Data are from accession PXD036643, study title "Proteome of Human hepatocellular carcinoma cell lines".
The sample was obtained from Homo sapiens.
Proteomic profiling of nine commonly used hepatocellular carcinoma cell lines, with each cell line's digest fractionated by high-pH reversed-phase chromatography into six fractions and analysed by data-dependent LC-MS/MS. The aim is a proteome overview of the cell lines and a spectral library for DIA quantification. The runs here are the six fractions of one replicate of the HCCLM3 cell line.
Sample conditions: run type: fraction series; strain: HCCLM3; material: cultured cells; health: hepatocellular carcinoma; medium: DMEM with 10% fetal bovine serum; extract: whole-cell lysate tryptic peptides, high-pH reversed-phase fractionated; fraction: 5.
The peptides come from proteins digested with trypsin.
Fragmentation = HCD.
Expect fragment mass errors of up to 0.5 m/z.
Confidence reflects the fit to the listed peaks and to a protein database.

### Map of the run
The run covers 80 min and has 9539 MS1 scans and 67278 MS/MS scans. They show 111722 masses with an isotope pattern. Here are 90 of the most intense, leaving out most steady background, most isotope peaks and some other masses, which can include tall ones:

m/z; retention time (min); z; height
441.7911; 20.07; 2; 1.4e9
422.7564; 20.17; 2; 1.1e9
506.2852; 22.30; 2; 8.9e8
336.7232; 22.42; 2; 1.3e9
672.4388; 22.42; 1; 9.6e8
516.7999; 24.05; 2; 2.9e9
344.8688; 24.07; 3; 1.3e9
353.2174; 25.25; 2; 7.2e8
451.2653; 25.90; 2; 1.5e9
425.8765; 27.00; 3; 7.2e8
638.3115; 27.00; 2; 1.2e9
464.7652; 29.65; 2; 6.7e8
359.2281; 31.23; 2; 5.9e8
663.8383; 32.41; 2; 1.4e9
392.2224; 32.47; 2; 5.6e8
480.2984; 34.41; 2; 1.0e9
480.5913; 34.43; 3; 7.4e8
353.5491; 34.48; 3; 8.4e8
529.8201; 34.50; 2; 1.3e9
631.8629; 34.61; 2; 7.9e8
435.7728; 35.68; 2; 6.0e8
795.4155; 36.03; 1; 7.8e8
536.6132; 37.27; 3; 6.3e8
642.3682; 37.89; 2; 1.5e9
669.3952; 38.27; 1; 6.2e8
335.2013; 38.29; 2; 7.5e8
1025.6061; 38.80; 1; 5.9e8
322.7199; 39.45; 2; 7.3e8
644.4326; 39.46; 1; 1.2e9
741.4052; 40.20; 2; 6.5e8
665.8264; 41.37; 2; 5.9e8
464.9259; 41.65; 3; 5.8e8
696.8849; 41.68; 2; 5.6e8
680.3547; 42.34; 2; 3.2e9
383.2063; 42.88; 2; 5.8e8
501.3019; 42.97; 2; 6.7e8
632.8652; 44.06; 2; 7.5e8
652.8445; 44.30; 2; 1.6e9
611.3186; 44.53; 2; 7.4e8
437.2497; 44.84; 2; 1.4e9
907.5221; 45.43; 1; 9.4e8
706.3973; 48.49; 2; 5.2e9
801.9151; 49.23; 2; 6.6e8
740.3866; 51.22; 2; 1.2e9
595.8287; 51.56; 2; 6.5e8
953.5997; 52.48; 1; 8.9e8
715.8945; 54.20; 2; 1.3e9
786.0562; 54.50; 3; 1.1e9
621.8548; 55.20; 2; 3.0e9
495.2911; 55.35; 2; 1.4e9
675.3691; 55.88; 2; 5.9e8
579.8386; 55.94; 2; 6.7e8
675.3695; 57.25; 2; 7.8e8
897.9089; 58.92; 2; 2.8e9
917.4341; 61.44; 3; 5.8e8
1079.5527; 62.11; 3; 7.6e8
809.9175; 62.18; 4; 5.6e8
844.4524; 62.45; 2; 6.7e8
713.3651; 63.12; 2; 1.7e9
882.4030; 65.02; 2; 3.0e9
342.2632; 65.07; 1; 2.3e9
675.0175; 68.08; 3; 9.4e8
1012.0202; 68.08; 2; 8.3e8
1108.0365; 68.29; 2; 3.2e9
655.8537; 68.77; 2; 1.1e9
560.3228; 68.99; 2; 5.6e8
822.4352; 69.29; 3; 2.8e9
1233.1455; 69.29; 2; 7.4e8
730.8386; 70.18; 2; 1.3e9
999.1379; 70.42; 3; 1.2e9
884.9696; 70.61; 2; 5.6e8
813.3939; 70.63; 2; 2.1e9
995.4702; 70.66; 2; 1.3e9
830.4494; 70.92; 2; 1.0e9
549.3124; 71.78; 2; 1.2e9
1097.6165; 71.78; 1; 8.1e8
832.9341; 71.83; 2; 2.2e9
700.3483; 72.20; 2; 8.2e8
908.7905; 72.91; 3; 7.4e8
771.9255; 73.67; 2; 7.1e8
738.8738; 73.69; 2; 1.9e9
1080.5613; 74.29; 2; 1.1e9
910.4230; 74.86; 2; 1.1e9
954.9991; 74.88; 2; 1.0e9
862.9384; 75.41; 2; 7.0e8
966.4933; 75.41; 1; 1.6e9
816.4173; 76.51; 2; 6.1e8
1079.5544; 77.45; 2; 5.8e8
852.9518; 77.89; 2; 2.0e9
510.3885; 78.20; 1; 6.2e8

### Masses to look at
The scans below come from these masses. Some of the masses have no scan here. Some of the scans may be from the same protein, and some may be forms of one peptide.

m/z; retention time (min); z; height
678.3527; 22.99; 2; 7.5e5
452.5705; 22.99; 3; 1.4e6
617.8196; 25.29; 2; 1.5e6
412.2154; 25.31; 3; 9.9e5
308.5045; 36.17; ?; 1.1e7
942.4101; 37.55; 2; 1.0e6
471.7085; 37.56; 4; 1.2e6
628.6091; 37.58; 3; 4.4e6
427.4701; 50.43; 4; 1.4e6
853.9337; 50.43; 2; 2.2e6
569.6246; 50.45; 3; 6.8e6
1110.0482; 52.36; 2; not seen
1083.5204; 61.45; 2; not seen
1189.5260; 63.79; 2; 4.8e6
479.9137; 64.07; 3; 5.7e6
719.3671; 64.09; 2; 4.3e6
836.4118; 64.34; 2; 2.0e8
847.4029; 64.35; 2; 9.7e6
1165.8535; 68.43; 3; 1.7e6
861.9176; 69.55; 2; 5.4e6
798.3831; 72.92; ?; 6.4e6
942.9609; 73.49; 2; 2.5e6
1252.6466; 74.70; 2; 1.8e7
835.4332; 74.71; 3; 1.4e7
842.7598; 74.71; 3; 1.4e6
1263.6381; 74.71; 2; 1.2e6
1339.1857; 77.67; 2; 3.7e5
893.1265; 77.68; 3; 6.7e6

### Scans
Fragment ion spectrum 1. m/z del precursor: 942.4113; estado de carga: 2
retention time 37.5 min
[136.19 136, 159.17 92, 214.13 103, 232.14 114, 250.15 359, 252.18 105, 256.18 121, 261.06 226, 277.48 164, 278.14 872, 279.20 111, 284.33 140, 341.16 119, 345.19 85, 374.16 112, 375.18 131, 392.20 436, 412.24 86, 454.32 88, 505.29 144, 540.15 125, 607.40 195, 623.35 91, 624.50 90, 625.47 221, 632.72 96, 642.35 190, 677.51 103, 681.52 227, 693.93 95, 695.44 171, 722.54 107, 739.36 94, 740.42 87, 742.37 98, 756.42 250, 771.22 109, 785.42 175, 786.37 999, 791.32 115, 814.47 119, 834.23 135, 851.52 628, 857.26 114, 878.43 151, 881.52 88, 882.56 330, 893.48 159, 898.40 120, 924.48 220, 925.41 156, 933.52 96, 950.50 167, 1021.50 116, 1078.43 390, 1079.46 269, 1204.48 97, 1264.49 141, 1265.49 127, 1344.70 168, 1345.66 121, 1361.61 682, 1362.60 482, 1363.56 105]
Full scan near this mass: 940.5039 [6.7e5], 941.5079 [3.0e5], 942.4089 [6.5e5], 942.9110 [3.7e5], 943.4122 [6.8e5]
Suggested sequence: NYNMPWGAGHNHC[+57.0215]LGR
Confidence in the match: confident
Other candidates: -
What each peak is: Y immonium 136.19, W immonium 159.17, y2-H2O 214.13, y2 232.14, a2 250.15, b2-NH3 261.06, b2 278.14, y3 345.19, b3-H2O 374.16, b3-NH3 375.18, b3 392.20, y4 505.29, y5 642.35, y6-NH3 739.36, y6 756.42, y7 893.48, prec-H2O 2+ 933.52, y8 950.50, y9 1021.50, y10 1078.43, y10 M+1 1079.46, y11 1264.49, y11 M+1 1265.49, y12 1361.61, y12 M+1 1362.60

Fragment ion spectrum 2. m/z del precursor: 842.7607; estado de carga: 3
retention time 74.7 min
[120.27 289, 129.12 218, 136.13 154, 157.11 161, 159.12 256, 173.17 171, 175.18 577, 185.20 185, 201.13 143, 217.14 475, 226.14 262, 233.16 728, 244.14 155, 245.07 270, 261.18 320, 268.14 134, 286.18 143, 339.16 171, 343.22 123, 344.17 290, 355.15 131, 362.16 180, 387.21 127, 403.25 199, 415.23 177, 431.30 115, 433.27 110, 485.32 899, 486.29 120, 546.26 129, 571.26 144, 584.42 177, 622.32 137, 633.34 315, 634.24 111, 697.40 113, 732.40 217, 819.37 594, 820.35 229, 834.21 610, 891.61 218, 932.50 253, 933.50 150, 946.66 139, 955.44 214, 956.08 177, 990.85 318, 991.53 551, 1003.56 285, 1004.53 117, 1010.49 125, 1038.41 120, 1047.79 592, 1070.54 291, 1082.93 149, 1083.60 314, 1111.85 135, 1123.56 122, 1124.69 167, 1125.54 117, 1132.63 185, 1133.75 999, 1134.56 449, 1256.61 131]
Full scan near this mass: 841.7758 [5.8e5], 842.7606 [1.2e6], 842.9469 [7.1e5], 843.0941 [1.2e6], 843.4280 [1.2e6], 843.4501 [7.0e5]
Suggested sequence: FLTALAQDGVINEEALSVTELDR and a sodium ion in place of a proton (+21.982 Da), position not fixed by the fragments
Confidence in the match: fairly confident
Other candidates: -
What each peak is: y1-H2O 157.11, y1 175.18, b4 2+ 217.14, a2 233.16, b2 261.18, b3-H2O 344.17, b3 362.16, y3 403.25, b4-H2O 415.23, b4 433.27, b5 546.26, b12 2+ 622.32, y5 633.34, y5 M+1 634.24, y6 732.40, y7 819.37, y7 M+1 820.35, y15 2+ 834.21, y16 2+ 891.61, y8 932.50, y8 M+1 933.50, y17-H2O 2+ 946.66, y17 2+ 955.44, y18 2+ 990.85, y9 1003.56, y9 M+1 1004.53, y19 2+ 1047.79, y20 2+ 1082.93, y21-H2O 2+ 1124.69, y10 1132.63, y21 2+ 1133.75

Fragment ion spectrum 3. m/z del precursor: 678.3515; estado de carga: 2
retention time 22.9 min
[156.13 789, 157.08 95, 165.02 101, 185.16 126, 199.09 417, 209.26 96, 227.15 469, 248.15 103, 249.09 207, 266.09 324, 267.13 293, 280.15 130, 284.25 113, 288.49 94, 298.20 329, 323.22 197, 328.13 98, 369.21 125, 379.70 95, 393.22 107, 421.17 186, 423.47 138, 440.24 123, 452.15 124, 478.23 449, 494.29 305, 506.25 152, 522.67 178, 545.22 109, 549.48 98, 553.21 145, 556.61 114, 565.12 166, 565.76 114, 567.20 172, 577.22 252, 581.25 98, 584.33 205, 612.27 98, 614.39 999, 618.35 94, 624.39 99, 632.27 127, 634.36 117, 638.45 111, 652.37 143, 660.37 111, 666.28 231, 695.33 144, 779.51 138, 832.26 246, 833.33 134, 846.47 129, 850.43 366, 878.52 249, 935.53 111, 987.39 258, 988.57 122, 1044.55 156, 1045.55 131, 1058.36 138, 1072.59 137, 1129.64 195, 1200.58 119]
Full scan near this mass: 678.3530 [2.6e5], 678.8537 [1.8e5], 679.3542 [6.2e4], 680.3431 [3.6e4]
Suggested sequence: LLAAHC[+57.0215]IVGHQH
Confidence in the match: confident
Other candidates: -
What each peak is: y1 156.13, a2 199.09, b2 227.15, y2-H2O 266.09, b3-H2O 280.15, y2 284.25, b3 298.20, b4 369.21, y3 421.17, y4 478.23, y8 2+ 494.29, b5 506.25, y5 577.22, b6 666.28, b7 779.51, y7 850.43, b8 878.52, b9 935.53, y8 987.39, y8 M+1 988.57, a10 1044.55, y9 1058.36, b10 1072.59, y10 1129.64, b11 1200.58

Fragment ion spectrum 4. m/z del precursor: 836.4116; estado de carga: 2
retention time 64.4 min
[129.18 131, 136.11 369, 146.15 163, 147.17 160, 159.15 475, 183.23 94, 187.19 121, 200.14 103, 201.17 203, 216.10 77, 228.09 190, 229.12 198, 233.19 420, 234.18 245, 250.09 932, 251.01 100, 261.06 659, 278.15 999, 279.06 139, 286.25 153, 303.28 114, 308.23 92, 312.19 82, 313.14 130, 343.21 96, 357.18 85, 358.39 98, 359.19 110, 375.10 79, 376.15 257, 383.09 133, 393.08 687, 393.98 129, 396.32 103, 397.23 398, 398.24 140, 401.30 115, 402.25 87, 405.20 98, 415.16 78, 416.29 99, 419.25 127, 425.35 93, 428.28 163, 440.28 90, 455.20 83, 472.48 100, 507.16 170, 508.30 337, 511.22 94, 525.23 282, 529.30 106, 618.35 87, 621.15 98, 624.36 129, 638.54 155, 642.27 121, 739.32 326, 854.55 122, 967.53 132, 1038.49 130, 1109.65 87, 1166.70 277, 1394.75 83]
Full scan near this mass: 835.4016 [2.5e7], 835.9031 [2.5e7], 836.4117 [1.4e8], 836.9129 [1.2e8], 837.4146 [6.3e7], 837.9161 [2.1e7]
Suggested sequence: NYDIGAALDTIQYSK
Confidence in the match: confident
Other candidates: -
What each peak is: y1-H2O 129.18, Y immonium 136.11, y2-H2O 216.10, a2 250.09, b2-NH3 261.06, b2 278.15, b3-H2O 375.10, b3-NH3 376.15, b3 393.08, b3 M+1 393.98, y3 397.23, y3 M+1 398.24, y4-NH3 508.30, y4 525.23, y5 638.54, y6 739.32, y7 854.55, y8 967.53, y9 1038.49, y10 1109.65, y11 1166.70, y13 1394.75

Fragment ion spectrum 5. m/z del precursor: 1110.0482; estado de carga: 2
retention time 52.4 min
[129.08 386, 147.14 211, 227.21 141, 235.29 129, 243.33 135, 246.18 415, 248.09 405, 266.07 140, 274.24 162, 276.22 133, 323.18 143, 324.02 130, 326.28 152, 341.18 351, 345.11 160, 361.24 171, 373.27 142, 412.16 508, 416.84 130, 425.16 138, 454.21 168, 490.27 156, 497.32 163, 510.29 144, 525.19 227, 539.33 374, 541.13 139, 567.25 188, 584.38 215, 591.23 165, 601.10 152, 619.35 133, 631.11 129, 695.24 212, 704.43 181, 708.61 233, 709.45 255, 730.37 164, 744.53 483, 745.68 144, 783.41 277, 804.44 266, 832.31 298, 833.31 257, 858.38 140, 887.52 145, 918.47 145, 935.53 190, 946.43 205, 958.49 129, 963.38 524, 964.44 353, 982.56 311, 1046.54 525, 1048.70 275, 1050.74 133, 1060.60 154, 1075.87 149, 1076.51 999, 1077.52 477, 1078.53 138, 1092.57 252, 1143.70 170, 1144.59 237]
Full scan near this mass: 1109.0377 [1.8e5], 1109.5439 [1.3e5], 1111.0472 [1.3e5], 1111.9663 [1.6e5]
Suggested sequence: C[+57.0215]IVGHQHMIPENALEEITK
Confidence in the match: confident
Other candidates: -
What each peak is: y1-H2O 129.08, y1 147.14, a2 246.18, y2 248.09, a3 345.11, y3 361.24, b3 373.27, b4-H2O 412.16, y4 490.27, b5 567.25, y5 619.35, b6 695.24, b13 2+ 744.53, b7 832.31, b8-NH3 946.43, b8 963.38, b8 M+1 964.44, y9 1046.54, b9 1076.51, b9 M+1 1077.52

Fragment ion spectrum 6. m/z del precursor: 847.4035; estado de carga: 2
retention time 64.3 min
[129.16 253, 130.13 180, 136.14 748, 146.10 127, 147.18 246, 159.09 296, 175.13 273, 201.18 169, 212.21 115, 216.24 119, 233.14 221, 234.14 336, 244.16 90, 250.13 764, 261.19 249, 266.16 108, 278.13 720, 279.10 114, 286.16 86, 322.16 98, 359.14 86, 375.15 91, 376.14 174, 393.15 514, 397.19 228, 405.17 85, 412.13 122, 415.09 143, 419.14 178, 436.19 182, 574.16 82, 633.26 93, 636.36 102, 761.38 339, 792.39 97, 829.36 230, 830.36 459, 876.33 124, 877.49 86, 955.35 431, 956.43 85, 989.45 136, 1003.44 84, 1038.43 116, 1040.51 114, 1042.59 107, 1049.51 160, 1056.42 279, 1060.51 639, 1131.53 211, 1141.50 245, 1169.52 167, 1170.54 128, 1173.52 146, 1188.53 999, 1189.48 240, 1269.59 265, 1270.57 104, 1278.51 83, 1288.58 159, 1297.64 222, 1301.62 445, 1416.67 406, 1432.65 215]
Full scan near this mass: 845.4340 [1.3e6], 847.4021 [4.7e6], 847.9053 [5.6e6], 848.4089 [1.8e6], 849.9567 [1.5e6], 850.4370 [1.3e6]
Relative to scan 4, the neutral mass is about 21.98 Da heavier. Shared peaks include that scan's b2, b3 and y3. Moved by the same mass: that scan's y7 to 876.33, y8 to 989.45, y9 to 1060.51, y10 to 1131.53, y11 to 1188.53.
Suggested sequence: NYDIGAALDTIQYSK, carrying a sodium ion in place of a proton (+21.982 Da) at an undetermined site
Confidence in the match: fairly confident
Other candidates: -
What each peak is: y1-H2O 129.16, Y immonium 136.14, y1 147.18, y2 234.14, a2 250.13, b2-NH3 261.19, b2 278.13, b3-H2O 375.15, b3-NH3 376.14, b3 393.15, y3 397.19, y7 876.33, y7 M+1 877.49, b9 955.35, b9 M+1 956.43, y8 989.45, b10-H2O 1038.43, b10 1056.42, y9 1060.51, y10 1131.53, a11 1141.50, b11 1169.52, y11 1188.53, y11 M+1 1189.48, a12 1269.59, b12 1297.64, y12 1301.62, y13 1416.67, a13 1432.65

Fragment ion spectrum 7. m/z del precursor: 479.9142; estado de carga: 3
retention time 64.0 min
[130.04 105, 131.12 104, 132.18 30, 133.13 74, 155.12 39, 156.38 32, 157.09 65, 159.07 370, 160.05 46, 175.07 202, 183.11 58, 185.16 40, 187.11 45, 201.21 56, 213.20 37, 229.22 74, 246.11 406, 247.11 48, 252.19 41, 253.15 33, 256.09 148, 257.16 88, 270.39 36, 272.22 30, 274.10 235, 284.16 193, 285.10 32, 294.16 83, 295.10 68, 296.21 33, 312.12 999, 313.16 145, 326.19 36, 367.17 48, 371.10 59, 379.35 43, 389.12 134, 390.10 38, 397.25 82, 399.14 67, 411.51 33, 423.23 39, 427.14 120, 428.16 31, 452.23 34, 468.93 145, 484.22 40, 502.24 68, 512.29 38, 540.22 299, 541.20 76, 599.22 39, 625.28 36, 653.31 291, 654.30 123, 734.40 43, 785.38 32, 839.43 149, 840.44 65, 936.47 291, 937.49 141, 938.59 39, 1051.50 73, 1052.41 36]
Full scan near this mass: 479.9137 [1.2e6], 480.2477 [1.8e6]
Suggested sequence: IC[+57.0215]IDPWLLDHR
Confidence in the match: confident
Other candidates: -
What each peak is: W immonium 159.07, y1 175.07, a2 246.11, b2-H2O 256.09, b2 274.10, y2-H2O 294.16, y2 312.12, y9 3+ 389.12, y3 427.14, y3 M+1 428.16, y7 2+ 468.93, b4-H2O 484.22, b4 502.24, y4 540.22, y4 M+1 541.20, b5 599.22, y5 653.31, y5 M+1 654.30, b6 785.38, y6 839.43, y6 M+1 840.44, y7 936.47, y7 M+1 937.49, y8 1051.50, y8 M+1 1052.41

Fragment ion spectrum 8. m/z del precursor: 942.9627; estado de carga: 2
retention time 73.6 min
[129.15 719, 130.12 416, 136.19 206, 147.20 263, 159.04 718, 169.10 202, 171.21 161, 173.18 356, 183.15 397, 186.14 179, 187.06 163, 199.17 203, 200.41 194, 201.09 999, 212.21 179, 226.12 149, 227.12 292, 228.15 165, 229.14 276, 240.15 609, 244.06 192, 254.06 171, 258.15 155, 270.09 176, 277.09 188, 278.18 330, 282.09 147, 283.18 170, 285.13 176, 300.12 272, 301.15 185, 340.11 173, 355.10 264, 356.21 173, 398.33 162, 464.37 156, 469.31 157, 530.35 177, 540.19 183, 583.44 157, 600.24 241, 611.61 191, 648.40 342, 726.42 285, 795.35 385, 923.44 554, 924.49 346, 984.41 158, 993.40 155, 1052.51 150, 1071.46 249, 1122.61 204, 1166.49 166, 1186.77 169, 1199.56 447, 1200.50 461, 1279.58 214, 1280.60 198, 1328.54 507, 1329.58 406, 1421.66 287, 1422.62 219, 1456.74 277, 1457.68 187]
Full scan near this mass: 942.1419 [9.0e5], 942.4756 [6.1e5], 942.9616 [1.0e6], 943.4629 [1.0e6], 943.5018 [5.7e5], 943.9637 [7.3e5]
Suggested sequence: EAVEKEFEPLLNWMK and a sodium ion in place of a proton (+21.982 Da), position not fixed by the fragments
Confidence in the match: fairly confident
Other candidates: -
What each peak is: y1-H2O 129.15, y1 147.20, W immonium 159.04, a2 173.18, b2-H2O 183.15, b2 201.09, y2 278.18, b3-H2O 282.09, b3 300.12, y3 464.37, b5-NH3 540.19, y9 2+ 600.24, b8 984.41, y8 1052.51, y9 1199.56, y10 1328.54, y10 M+1 1329.58, b12 1421.66, b12 M+1 1422.62, y11 1456.74, y11 M+1 1457.68

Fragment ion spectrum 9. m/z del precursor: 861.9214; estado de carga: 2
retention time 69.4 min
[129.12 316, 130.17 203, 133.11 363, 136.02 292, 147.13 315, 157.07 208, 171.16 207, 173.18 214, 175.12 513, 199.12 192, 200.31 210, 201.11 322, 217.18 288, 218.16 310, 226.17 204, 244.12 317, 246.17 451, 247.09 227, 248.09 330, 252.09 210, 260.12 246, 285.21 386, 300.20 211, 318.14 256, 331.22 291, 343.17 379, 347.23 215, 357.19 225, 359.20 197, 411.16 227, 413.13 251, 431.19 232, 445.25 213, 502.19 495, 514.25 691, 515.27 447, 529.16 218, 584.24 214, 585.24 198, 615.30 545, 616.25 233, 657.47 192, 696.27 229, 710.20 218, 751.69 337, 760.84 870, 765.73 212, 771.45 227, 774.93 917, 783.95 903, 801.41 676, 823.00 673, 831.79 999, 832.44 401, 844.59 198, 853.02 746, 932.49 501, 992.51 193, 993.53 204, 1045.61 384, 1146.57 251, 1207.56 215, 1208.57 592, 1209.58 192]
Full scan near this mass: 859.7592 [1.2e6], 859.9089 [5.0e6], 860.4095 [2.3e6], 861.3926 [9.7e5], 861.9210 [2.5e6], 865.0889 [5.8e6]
Suggested sequence: LSC[+57.0215]SETLMGELGNIAK
Confidence in the match: confident
Other candidates: -
What each peak is: y1-H2O 129.12, y1 147.13, a2 173.18, b2 201.11, y2 218.16, y3 331.22, b3-H2O 343.17, b4-NH3 431.19, y4 445.25, y5 502.19, y6 615.30, y6 M+1 616.25, y8 801.41, prec-H2O 2+ 853.02, y9 932.49, y10 1045.61, y11 1146.57

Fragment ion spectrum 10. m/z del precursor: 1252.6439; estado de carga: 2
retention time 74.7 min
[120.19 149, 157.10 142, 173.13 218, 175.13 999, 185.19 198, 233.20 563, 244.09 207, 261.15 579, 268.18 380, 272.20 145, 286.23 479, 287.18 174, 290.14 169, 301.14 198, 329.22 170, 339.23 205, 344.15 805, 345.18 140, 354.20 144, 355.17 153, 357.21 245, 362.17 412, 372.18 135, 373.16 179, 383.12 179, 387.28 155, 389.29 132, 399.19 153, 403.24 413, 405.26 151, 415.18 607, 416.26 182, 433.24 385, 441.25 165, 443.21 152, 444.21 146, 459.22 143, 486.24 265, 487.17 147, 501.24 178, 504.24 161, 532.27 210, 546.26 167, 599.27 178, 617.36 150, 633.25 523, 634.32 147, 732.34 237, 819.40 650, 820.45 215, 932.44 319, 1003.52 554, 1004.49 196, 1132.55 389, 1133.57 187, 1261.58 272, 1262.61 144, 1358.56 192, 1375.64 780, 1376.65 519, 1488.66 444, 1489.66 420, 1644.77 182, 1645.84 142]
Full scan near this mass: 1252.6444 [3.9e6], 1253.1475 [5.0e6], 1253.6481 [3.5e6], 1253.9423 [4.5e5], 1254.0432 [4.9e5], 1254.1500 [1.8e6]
Compared with scan 2, the neutral mass is about 21.99 Da lighter. Shared peaks include that scan's y1, y3, y5, y6, y7, y8, y9 and y10.
Suggested sequence: FLTALAQDGVINEEALSVTELDR
Confidence in the match: confident
Other candidates: -
What each peak is: y1-H2O 157.10, y1 175.13, a2 233.20, b2-NH3 244.09, b2 261.15, y2-H2O 272.20, y2 290.14, b3-H2O 344.15, b3 362.17, y3 403.24, a4 405.26, b4-H2O 415.18, b4-H2O M+1 416.26, b4 433.24, y4 532.27, b5 546.26, b6-H2O 599.27, b6 617.36, y5 633.25, y5 M+1 634.32, y6 732.34, y7 819.40, y7 M+1 820.45, y8 932.44, y9 1003.52, y9 M+1 1004.49, y10 1132.55, y10 M+1 1133.57, y11 1261.58, y11 M+1 1262.61, y12-NH3 1358.56, y12 1375.64, y12 M+1 1376.65, y13 1488.66, y13 M+1 1489.66, y15 1644.77, y15 M+1 1645.84

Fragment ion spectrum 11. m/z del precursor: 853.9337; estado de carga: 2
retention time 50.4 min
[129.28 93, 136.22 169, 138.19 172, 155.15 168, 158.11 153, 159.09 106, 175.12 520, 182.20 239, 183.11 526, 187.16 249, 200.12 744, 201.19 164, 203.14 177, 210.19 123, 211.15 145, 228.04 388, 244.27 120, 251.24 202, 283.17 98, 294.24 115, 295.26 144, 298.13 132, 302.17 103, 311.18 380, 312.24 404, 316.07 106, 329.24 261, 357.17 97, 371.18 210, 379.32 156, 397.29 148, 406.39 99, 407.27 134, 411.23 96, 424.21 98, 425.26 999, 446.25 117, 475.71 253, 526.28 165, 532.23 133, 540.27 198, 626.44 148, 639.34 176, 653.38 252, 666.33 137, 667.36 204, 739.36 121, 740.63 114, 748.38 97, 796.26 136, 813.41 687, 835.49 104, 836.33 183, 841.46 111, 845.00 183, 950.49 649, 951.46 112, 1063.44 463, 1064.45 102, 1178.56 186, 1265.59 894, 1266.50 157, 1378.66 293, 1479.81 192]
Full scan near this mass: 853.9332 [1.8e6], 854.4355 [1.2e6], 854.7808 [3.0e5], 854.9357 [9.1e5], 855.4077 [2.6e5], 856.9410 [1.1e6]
Suggested sequence: QVTLSDLHC[+57.0215]LDLHR
Confidence in the match: confident
Other candidates: -
What each peak is: y1-NH3 158.11, y1 175.12, a2 200.12, b2-H2O 210.19, b2-NH3 211.15, b2 228.04, y2-H2O 294.24, b3-H2O 311.18, y2 312.24, b3 329.24, y3-H2O 407.27, b4-H2O 424.21, y3 425.26, y7 2+ 475.71, y8 2+ 532.23, y4 540.27, y5 653.38, b7-H2O 739.36, y12 2+ 740.63, y6 813.41, prec-H2O 2+ 845.00, y7 950.49, y7 M+1 951.46, y8 1063.44, y8 M+1 1064.45, y9 1178.56, y10 1265.59, y10 M+1 1266.50, y11 1378.66, y12 1479.81

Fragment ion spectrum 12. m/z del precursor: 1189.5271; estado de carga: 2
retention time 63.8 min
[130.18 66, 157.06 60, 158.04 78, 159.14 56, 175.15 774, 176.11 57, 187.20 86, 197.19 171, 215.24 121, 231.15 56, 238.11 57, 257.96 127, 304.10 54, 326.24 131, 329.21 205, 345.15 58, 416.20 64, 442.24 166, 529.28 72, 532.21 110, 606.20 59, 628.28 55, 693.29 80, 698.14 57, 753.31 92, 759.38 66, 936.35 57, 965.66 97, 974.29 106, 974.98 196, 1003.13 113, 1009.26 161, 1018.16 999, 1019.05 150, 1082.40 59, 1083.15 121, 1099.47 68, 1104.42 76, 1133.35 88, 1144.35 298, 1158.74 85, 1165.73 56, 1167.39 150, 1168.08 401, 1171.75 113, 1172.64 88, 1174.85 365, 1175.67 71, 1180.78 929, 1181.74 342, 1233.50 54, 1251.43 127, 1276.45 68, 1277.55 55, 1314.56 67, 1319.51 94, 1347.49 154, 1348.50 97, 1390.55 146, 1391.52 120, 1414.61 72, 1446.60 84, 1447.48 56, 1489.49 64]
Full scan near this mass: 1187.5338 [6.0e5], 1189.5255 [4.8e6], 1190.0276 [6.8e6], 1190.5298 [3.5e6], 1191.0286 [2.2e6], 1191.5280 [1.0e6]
Suggested sequence: no peptide assigned

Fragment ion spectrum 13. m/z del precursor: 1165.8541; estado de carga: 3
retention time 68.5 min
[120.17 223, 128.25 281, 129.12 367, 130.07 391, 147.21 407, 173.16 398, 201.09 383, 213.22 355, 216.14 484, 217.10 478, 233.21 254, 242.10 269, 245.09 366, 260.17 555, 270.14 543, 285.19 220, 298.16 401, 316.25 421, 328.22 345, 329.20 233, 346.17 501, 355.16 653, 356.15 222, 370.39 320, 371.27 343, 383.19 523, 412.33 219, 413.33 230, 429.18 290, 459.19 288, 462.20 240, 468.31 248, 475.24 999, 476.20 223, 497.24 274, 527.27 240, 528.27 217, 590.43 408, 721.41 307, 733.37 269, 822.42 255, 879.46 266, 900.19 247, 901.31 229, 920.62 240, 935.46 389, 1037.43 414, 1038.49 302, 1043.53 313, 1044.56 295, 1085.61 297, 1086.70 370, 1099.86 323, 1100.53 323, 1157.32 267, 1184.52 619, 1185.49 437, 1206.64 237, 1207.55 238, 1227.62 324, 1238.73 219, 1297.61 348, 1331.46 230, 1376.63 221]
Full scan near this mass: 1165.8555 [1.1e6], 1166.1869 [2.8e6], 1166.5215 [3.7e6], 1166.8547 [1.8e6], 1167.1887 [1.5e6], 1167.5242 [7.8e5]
Suggested sequence: VTDETSGC[+57.0215]SLTC[+57.0215]AQFHPDGLIFGTGTMDSQIK and a sodium ion in place of a proton (+21.982 Da), position not fixed by the fragments
Confidence in the match: tentative
Other candidates: -
What each peak is: F immonium 120.17, y1-H2O 129.12, y1 147.21, a2 173.16, b2 201.09, y2-H2O 242.10, y2 260.17, b3-H2O 298.16, b3 316.25, y4 475.24, y4 M+1 476.20, y5 590.43, y6 721.41, y7 822.42, y8 879.46, y10 1037.43, y10 M+1 1038.49, b19 2+ 1043.53, b20 2+ 1099.86, y11 1184.52, y11 M+1 1185.49, y12 1297.61

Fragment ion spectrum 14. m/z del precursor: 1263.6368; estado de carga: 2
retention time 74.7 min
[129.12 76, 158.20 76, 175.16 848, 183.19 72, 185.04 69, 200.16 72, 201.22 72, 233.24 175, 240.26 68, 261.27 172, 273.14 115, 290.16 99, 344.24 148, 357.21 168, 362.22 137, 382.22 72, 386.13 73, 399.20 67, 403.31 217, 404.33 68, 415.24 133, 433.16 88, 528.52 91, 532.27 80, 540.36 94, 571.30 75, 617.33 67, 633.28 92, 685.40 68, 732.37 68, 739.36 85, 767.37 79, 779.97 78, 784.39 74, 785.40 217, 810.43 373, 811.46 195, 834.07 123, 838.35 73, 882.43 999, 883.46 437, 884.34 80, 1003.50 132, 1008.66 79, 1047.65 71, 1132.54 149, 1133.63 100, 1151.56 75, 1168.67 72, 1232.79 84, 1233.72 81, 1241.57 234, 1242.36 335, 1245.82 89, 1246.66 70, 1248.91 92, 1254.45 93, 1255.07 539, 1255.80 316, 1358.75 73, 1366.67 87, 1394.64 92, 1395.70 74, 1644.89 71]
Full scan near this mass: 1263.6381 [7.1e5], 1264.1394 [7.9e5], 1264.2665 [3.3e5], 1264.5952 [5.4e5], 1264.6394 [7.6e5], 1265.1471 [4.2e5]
The same neutral mass as scan 2, in a different charge state and at about the same time. A modification may sit on another residue here, which would move the fragments between the two sites. Recurring here: scan 2's b4, y1, y3, y5, y6, y9, y10 and y19 2+.
Suggested sequence: FLTALAQDGVINEEALSVTELDR with a sodium ion in place of a proton (+21.982 Da); the site is not settled
Confidence in the match: fairly confident
Other candidates: -
What each peak is: y1-NH3 158.20, y1 175.16, a2 233.24, b2 261.27, y2-NH3 273.14, y2 290.16, b3-H2O 344.24, b3 362.22, y3-NH3 386.13, y3 403.31, y3 M+1 404.33, b4-H2O 415.24, b4 433.16, y4 532.27, b6 617.33, y5 633.28, y6 732.37, y14-H2O 2+ 785.40, b8 882.43, b8 M+1 883.46, y9 1003.50, y19 2+ 1047.65, y10 1132.54, b11 1151.56, prec-H2O 2+ 1255.07, y12-NH3 1358.75, a13 1366.67, b13 1394.64, b13 M+1 1395.70, y15 1644.89

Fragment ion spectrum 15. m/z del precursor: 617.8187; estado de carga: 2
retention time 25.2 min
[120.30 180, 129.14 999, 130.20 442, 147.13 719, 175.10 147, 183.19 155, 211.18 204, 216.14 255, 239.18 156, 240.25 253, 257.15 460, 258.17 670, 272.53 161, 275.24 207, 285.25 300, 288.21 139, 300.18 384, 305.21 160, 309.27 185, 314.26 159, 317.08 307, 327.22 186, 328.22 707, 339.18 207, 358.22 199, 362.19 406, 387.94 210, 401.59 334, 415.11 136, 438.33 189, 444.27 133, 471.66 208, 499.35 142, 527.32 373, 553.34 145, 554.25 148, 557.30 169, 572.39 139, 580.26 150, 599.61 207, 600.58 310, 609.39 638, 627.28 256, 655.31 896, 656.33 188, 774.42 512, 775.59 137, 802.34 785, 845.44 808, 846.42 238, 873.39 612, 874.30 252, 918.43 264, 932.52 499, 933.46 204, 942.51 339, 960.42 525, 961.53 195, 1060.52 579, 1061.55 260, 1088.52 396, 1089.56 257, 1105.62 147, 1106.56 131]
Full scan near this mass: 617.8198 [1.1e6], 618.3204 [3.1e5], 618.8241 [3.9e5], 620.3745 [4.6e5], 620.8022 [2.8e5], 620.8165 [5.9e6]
Suggested sequence: C[+57.0215]RPLQFASQK
Confidence in the match: confident
Other candidates: -
What each peak is: y1-H2O 129.14, y1 147.13, y2-H2O 257.15, y2 275.24, b2 317.08, b5 2+ 328.22, y3 362.19, b4 527.32, y5 580.26, a5 627.28, b5 655.31, b5 M+1 656.33, b6 802.34, b7 873.39, b7 M+1 874.30, y8 918.43, b8 960.42, b8 M+1 961.53, b9 1088.52, b9 M+1 1089.56

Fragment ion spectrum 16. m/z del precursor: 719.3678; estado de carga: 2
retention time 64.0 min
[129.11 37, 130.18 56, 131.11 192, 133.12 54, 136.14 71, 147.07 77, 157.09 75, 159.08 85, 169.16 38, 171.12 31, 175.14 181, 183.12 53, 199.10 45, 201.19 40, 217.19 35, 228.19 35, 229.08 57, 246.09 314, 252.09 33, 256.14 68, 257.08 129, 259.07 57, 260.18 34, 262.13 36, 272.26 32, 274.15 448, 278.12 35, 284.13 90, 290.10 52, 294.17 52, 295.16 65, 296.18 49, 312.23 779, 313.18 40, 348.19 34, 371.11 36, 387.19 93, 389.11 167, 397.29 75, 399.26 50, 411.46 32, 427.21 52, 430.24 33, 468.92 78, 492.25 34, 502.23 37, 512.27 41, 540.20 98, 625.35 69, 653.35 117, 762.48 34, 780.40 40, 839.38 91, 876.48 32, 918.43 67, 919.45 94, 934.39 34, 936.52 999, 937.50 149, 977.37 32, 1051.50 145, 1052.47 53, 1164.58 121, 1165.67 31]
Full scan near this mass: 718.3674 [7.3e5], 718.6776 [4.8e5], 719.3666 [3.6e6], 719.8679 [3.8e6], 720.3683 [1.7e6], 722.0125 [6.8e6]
The same neutral mass as scan 7, at another charge and at about the same time. The peaks in common include that scan's y2, y3, y4, y5, y6, y7, y7 2+ and y8.
Suggested sequence: IC[+57.0215]IDPWLLDHR
Confidence in the match: confident
Other candidates: -
What each peak is: y1-H2O 157.09, W immonium 159.08, y1 175.14, a2 246.09, b2-H2O 256.14, b2-NH3 257.08, b2 274.15, y2-H2O 294.17, y2-NH3 295.16, y2 312.23, b3 387.19, y3 427.21, y7 2+ 468.92, b4 502.23, y4 540.20, y5 653.35, y6 839.38, y7-H2O 918.43, y7-NH3 919.45, y7 936.52, y7 M+1 937.50, y8 1051.50, y8 M+1 1052.47, y9 1164.58, y9 M+1 1165.67

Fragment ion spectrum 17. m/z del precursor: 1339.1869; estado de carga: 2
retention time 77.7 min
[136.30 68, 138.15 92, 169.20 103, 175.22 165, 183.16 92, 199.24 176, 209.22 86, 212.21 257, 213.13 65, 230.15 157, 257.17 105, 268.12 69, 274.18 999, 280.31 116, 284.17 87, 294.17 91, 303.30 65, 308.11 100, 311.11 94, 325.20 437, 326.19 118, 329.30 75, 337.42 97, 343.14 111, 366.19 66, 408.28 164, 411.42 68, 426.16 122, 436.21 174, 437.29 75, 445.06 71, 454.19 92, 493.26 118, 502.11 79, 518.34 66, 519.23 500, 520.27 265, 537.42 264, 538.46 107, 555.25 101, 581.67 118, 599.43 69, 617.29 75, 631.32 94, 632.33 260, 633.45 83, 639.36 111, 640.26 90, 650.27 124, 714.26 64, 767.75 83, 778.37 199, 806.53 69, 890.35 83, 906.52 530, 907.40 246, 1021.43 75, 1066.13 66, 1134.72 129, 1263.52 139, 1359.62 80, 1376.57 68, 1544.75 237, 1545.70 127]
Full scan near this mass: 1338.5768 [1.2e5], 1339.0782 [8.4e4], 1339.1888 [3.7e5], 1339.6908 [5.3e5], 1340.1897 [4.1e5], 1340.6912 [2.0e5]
Suggested sequence: EPVQTLYSQSPALELDKFLEDVR
Confidence in the match: confident
Other candidates: -
What each peak is: Y immonium 136.30, y1 175.22, a2 199.24, b2-H2O 209.22, y2-NH3 257.17, y2 274.18, b3-H2O 308.11, a4 426.16, b4-H2O 436.21, b4 454.19, y4 518.34, b5-H2O 537.42, b5-H2O M+1 538.46, b5 555.25, y5 631.32, b6-H2O 650.27, y6 778.37, a8 890.35, y7 906.52, y7 M+1 907.40, y8 1021.43, y9 1134.72, y10 1263.52, y11-NH3 1359.62, y11 1376.57, y13 1544.75, y13 M+1 1545.70

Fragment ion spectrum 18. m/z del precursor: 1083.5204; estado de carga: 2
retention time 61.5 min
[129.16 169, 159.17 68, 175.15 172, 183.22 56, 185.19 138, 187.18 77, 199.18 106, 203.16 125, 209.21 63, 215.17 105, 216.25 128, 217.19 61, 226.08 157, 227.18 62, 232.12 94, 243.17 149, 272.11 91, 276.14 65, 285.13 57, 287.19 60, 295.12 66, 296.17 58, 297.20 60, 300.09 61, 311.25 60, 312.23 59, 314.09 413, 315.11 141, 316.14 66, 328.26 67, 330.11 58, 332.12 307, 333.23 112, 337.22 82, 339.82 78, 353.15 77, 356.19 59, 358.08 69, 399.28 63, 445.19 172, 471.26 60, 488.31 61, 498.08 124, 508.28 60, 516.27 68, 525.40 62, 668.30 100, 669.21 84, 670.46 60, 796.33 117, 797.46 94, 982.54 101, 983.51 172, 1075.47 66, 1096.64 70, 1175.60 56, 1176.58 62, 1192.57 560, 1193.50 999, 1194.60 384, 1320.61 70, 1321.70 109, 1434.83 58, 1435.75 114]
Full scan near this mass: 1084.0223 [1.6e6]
Suggested sequence: DSELASQNKPLWQ[+0.9840]C[+57.0215]YLGR
Confidence in the match: leaning
Other candidates: DSELASQNKPLWQC[+57.0215]YLGR as its M+1 isotope, doubtful
Either deamidation, or the instrument picked a heavier isotope.
What each peak is, taking the likeliest candidate: W immonium 159.17, y1 175.15, b2-H2O 185.19, b2 203.16, y2-NH3 215.17, y2 232.12, b3-H2O 314.09, y3-NH3 328.26, b3 332.12, b4 445.19, a5 488.31, y4 508.28, b5 516.27, y5 668.30, y16 2+ 982.54, y7 983.51, y8 1096.64, y9-H2O 1175.60, y9-NH3 1176.58, y9 1193.50, y9 M+1 1194.60, y10 1321.70, y11 1435.75

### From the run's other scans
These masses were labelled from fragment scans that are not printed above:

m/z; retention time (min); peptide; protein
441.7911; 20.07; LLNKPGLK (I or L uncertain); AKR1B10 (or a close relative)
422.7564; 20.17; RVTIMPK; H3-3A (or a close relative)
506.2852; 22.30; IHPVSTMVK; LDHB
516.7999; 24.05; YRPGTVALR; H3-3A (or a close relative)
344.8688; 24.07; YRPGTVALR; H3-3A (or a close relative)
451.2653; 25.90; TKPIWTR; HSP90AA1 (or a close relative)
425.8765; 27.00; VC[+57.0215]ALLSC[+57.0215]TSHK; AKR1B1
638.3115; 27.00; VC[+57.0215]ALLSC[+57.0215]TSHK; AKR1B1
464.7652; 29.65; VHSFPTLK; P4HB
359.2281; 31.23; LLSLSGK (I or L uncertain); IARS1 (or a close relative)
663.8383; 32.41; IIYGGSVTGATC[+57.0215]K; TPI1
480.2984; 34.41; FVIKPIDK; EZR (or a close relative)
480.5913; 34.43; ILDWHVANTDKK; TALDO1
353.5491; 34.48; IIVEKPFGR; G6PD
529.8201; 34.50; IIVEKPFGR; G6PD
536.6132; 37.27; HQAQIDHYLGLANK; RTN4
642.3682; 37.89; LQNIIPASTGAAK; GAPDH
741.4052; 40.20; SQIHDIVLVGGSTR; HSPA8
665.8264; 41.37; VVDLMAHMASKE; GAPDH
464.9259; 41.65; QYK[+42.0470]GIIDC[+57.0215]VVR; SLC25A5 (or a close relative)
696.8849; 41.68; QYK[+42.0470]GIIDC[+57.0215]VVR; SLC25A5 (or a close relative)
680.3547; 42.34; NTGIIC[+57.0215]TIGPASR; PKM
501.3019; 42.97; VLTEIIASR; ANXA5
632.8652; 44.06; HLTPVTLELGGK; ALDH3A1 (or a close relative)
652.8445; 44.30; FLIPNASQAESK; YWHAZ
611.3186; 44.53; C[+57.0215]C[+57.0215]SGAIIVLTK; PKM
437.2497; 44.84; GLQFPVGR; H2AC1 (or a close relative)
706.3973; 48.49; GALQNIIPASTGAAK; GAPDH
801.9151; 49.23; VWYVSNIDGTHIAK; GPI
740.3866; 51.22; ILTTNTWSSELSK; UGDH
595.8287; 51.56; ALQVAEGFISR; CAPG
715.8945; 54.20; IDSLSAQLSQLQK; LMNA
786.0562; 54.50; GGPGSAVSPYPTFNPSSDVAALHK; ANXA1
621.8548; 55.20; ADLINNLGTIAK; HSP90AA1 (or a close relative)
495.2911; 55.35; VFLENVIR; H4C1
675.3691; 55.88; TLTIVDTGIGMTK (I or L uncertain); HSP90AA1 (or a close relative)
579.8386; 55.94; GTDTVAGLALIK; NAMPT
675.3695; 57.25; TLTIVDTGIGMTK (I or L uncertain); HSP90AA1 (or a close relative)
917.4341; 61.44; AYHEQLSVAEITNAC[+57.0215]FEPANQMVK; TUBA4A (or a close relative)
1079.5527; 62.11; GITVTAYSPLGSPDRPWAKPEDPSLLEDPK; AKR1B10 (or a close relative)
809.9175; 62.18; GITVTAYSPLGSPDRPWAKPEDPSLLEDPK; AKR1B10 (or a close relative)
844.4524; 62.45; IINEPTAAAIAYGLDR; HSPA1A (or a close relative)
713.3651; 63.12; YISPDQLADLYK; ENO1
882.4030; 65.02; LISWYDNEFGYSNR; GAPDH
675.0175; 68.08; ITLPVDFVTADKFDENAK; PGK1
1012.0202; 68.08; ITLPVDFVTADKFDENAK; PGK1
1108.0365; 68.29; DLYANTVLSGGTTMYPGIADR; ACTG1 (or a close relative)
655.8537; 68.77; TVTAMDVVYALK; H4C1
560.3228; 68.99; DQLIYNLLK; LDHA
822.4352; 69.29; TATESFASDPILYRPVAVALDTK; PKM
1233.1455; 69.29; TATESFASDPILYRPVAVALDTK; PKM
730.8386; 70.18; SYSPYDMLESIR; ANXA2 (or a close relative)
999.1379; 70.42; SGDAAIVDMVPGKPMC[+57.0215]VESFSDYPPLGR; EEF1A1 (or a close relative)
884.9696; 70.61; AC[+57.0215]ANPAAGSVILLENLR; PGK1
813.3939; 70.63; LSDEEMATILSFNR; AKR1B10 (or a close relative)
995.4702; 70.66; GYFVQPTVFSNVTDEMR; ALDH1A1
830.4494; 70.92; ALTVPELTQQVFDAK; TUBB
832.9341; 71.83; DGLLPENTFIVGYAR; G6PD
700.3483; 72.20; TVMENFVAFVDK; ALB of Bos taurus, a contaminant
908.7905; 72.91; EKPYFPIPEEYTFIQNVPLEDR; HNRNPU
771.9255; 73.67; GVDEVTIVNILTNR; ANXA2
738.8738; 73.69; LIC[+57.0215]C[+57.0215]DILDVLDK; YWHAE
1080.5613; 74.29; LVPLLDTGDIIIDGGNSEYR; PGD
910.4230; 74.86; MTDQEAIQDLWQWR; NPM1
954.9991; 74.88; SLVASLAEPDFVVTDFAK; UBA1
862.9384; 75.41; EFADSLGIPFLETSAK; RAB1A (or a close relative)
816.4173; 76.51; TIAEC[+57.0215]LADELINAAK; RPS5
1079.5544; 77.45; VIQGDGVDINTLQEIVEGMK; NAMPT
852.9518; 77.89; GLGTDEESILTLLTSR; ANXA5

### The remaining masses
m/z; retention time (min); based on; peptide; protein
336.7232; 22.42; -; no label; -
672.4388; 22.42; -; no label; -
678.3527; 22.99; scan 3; LLAAHC[+57.0215]IVGHQH; NRBP1
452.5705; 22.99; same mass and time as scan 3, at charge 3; LLAAHC[+57.0215]IVGHQH; NRBP1
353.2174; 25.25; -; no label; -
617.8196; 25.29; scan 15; C[+57.0215]RPLQFASQK; CTU1
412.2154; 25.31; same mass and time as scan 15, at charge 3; C[+57.0215]RPLQFASQK; CTU1
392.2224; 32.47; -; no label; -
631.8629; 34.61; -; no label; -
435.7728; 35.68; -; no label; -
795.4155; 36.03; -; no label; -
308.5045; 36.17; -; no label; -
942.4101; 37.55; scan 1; NYNMPWGAGHNHC[+57.0215]LGR; PTGIS
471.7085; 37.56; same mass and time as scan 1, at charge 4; NYNMPWGAGHNHC[+57.0215]LGR; PTGIS
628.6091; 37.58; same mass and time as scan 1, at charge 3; NYNMPWGAGHNHC[+57.0215]LGR; PTGIS
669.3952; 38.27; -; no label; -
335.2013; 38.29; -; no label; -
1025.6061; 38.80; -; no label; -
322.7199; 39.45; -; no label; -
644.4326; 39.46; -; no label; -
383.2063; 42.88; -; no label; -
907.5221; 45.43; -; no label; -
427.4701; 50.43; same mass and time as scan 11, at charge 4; QVTLSDLHC[+57.0215]LDLHR; KLHDC4
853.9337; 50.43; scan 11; QVTLSDLHC[+57.0215]LDLHR; KLHDC4
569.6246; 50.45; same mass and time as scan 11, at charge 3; QVTLSDLHC[+57.0215]LDLHR; KLHDC4
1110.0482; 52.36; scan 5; C[+57.0215]IVGHQHMIPENALEEITK; NRBP1
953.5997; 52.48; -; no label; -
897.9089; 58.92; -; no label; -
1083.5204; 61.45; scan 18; DSELASQNKPLWQ[+0.9840]C[+57.0215]YLGR (uncertain); PDS5B
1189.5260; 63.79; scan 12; no label; -
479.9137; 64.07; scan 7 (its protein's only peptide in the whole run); IC[+57.0215]IDPWLLDHR; RNF149 (rests on one peptide)
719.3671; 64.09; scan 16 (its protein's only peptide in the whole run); IC[+57.0215]IDPWLLDHR; RNF149 (rests on one peptide)
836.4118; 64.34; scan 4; NYDIGAALDTIQYSK; SQSTM1
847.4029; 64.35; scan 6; NYDIGAALDTIQYSK plus a sodium ion in place of a proton (+21.982 Da), site not determined; SQSTM1
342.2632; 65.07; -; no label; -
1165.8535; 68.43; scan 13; VTDETSGC[+57.0215]SLTC[+57.0215]AQFHPDGLIFGTGTMDSQIK plus a sodium ion in place of a proton (+21.982 Da), site not determined (only a guess); PRPF19, if the peptide is right
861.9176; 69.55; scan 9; LSC[+57.0215]SETLMGELGNIAK; GDA
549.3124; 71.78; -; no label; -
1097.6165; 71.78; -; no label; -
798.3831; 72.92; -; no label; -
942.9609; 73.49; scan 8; EAVEKEFEPLLNWMK + a sodium ion in place of a proton (+21.982 Da) (site open); HSP90B1
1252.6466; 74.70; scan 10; FLTALAQDGVINEEALSVTELDR; PDCD6IP
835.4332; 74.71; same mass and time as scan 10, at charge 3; FLTALAQDGVINEEALSVTELDR; PDCD6IP
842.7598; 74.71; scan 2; FLTALAQDGVINEEALSVTELDR plus a sodium ion in place of a proton (+21.982 Da), site not determined; PDCD6IP
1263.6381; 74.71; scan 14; FLTALAQDGVINEEALSVTELDR, carrying a sodium ion in place of a proton (+21.982 Da) at an undetermined site; PDCD6IP
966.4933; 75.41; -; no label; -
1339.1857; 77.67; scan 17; EPVQTLYSQSPALELDKFLEDVR; NRBP1
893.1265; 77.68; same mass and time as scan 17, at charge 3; EPVQTLYSQSPALELDKFLEDVR; NRBP1
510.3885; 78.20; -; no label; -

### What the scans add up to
- Scans 3, 5 and 17: 3 peptides of Nuclear receptor-binding protein (NRBP1, Q9UHY1). These scans cover residues 335-358 and 376-398 of its 535 residues.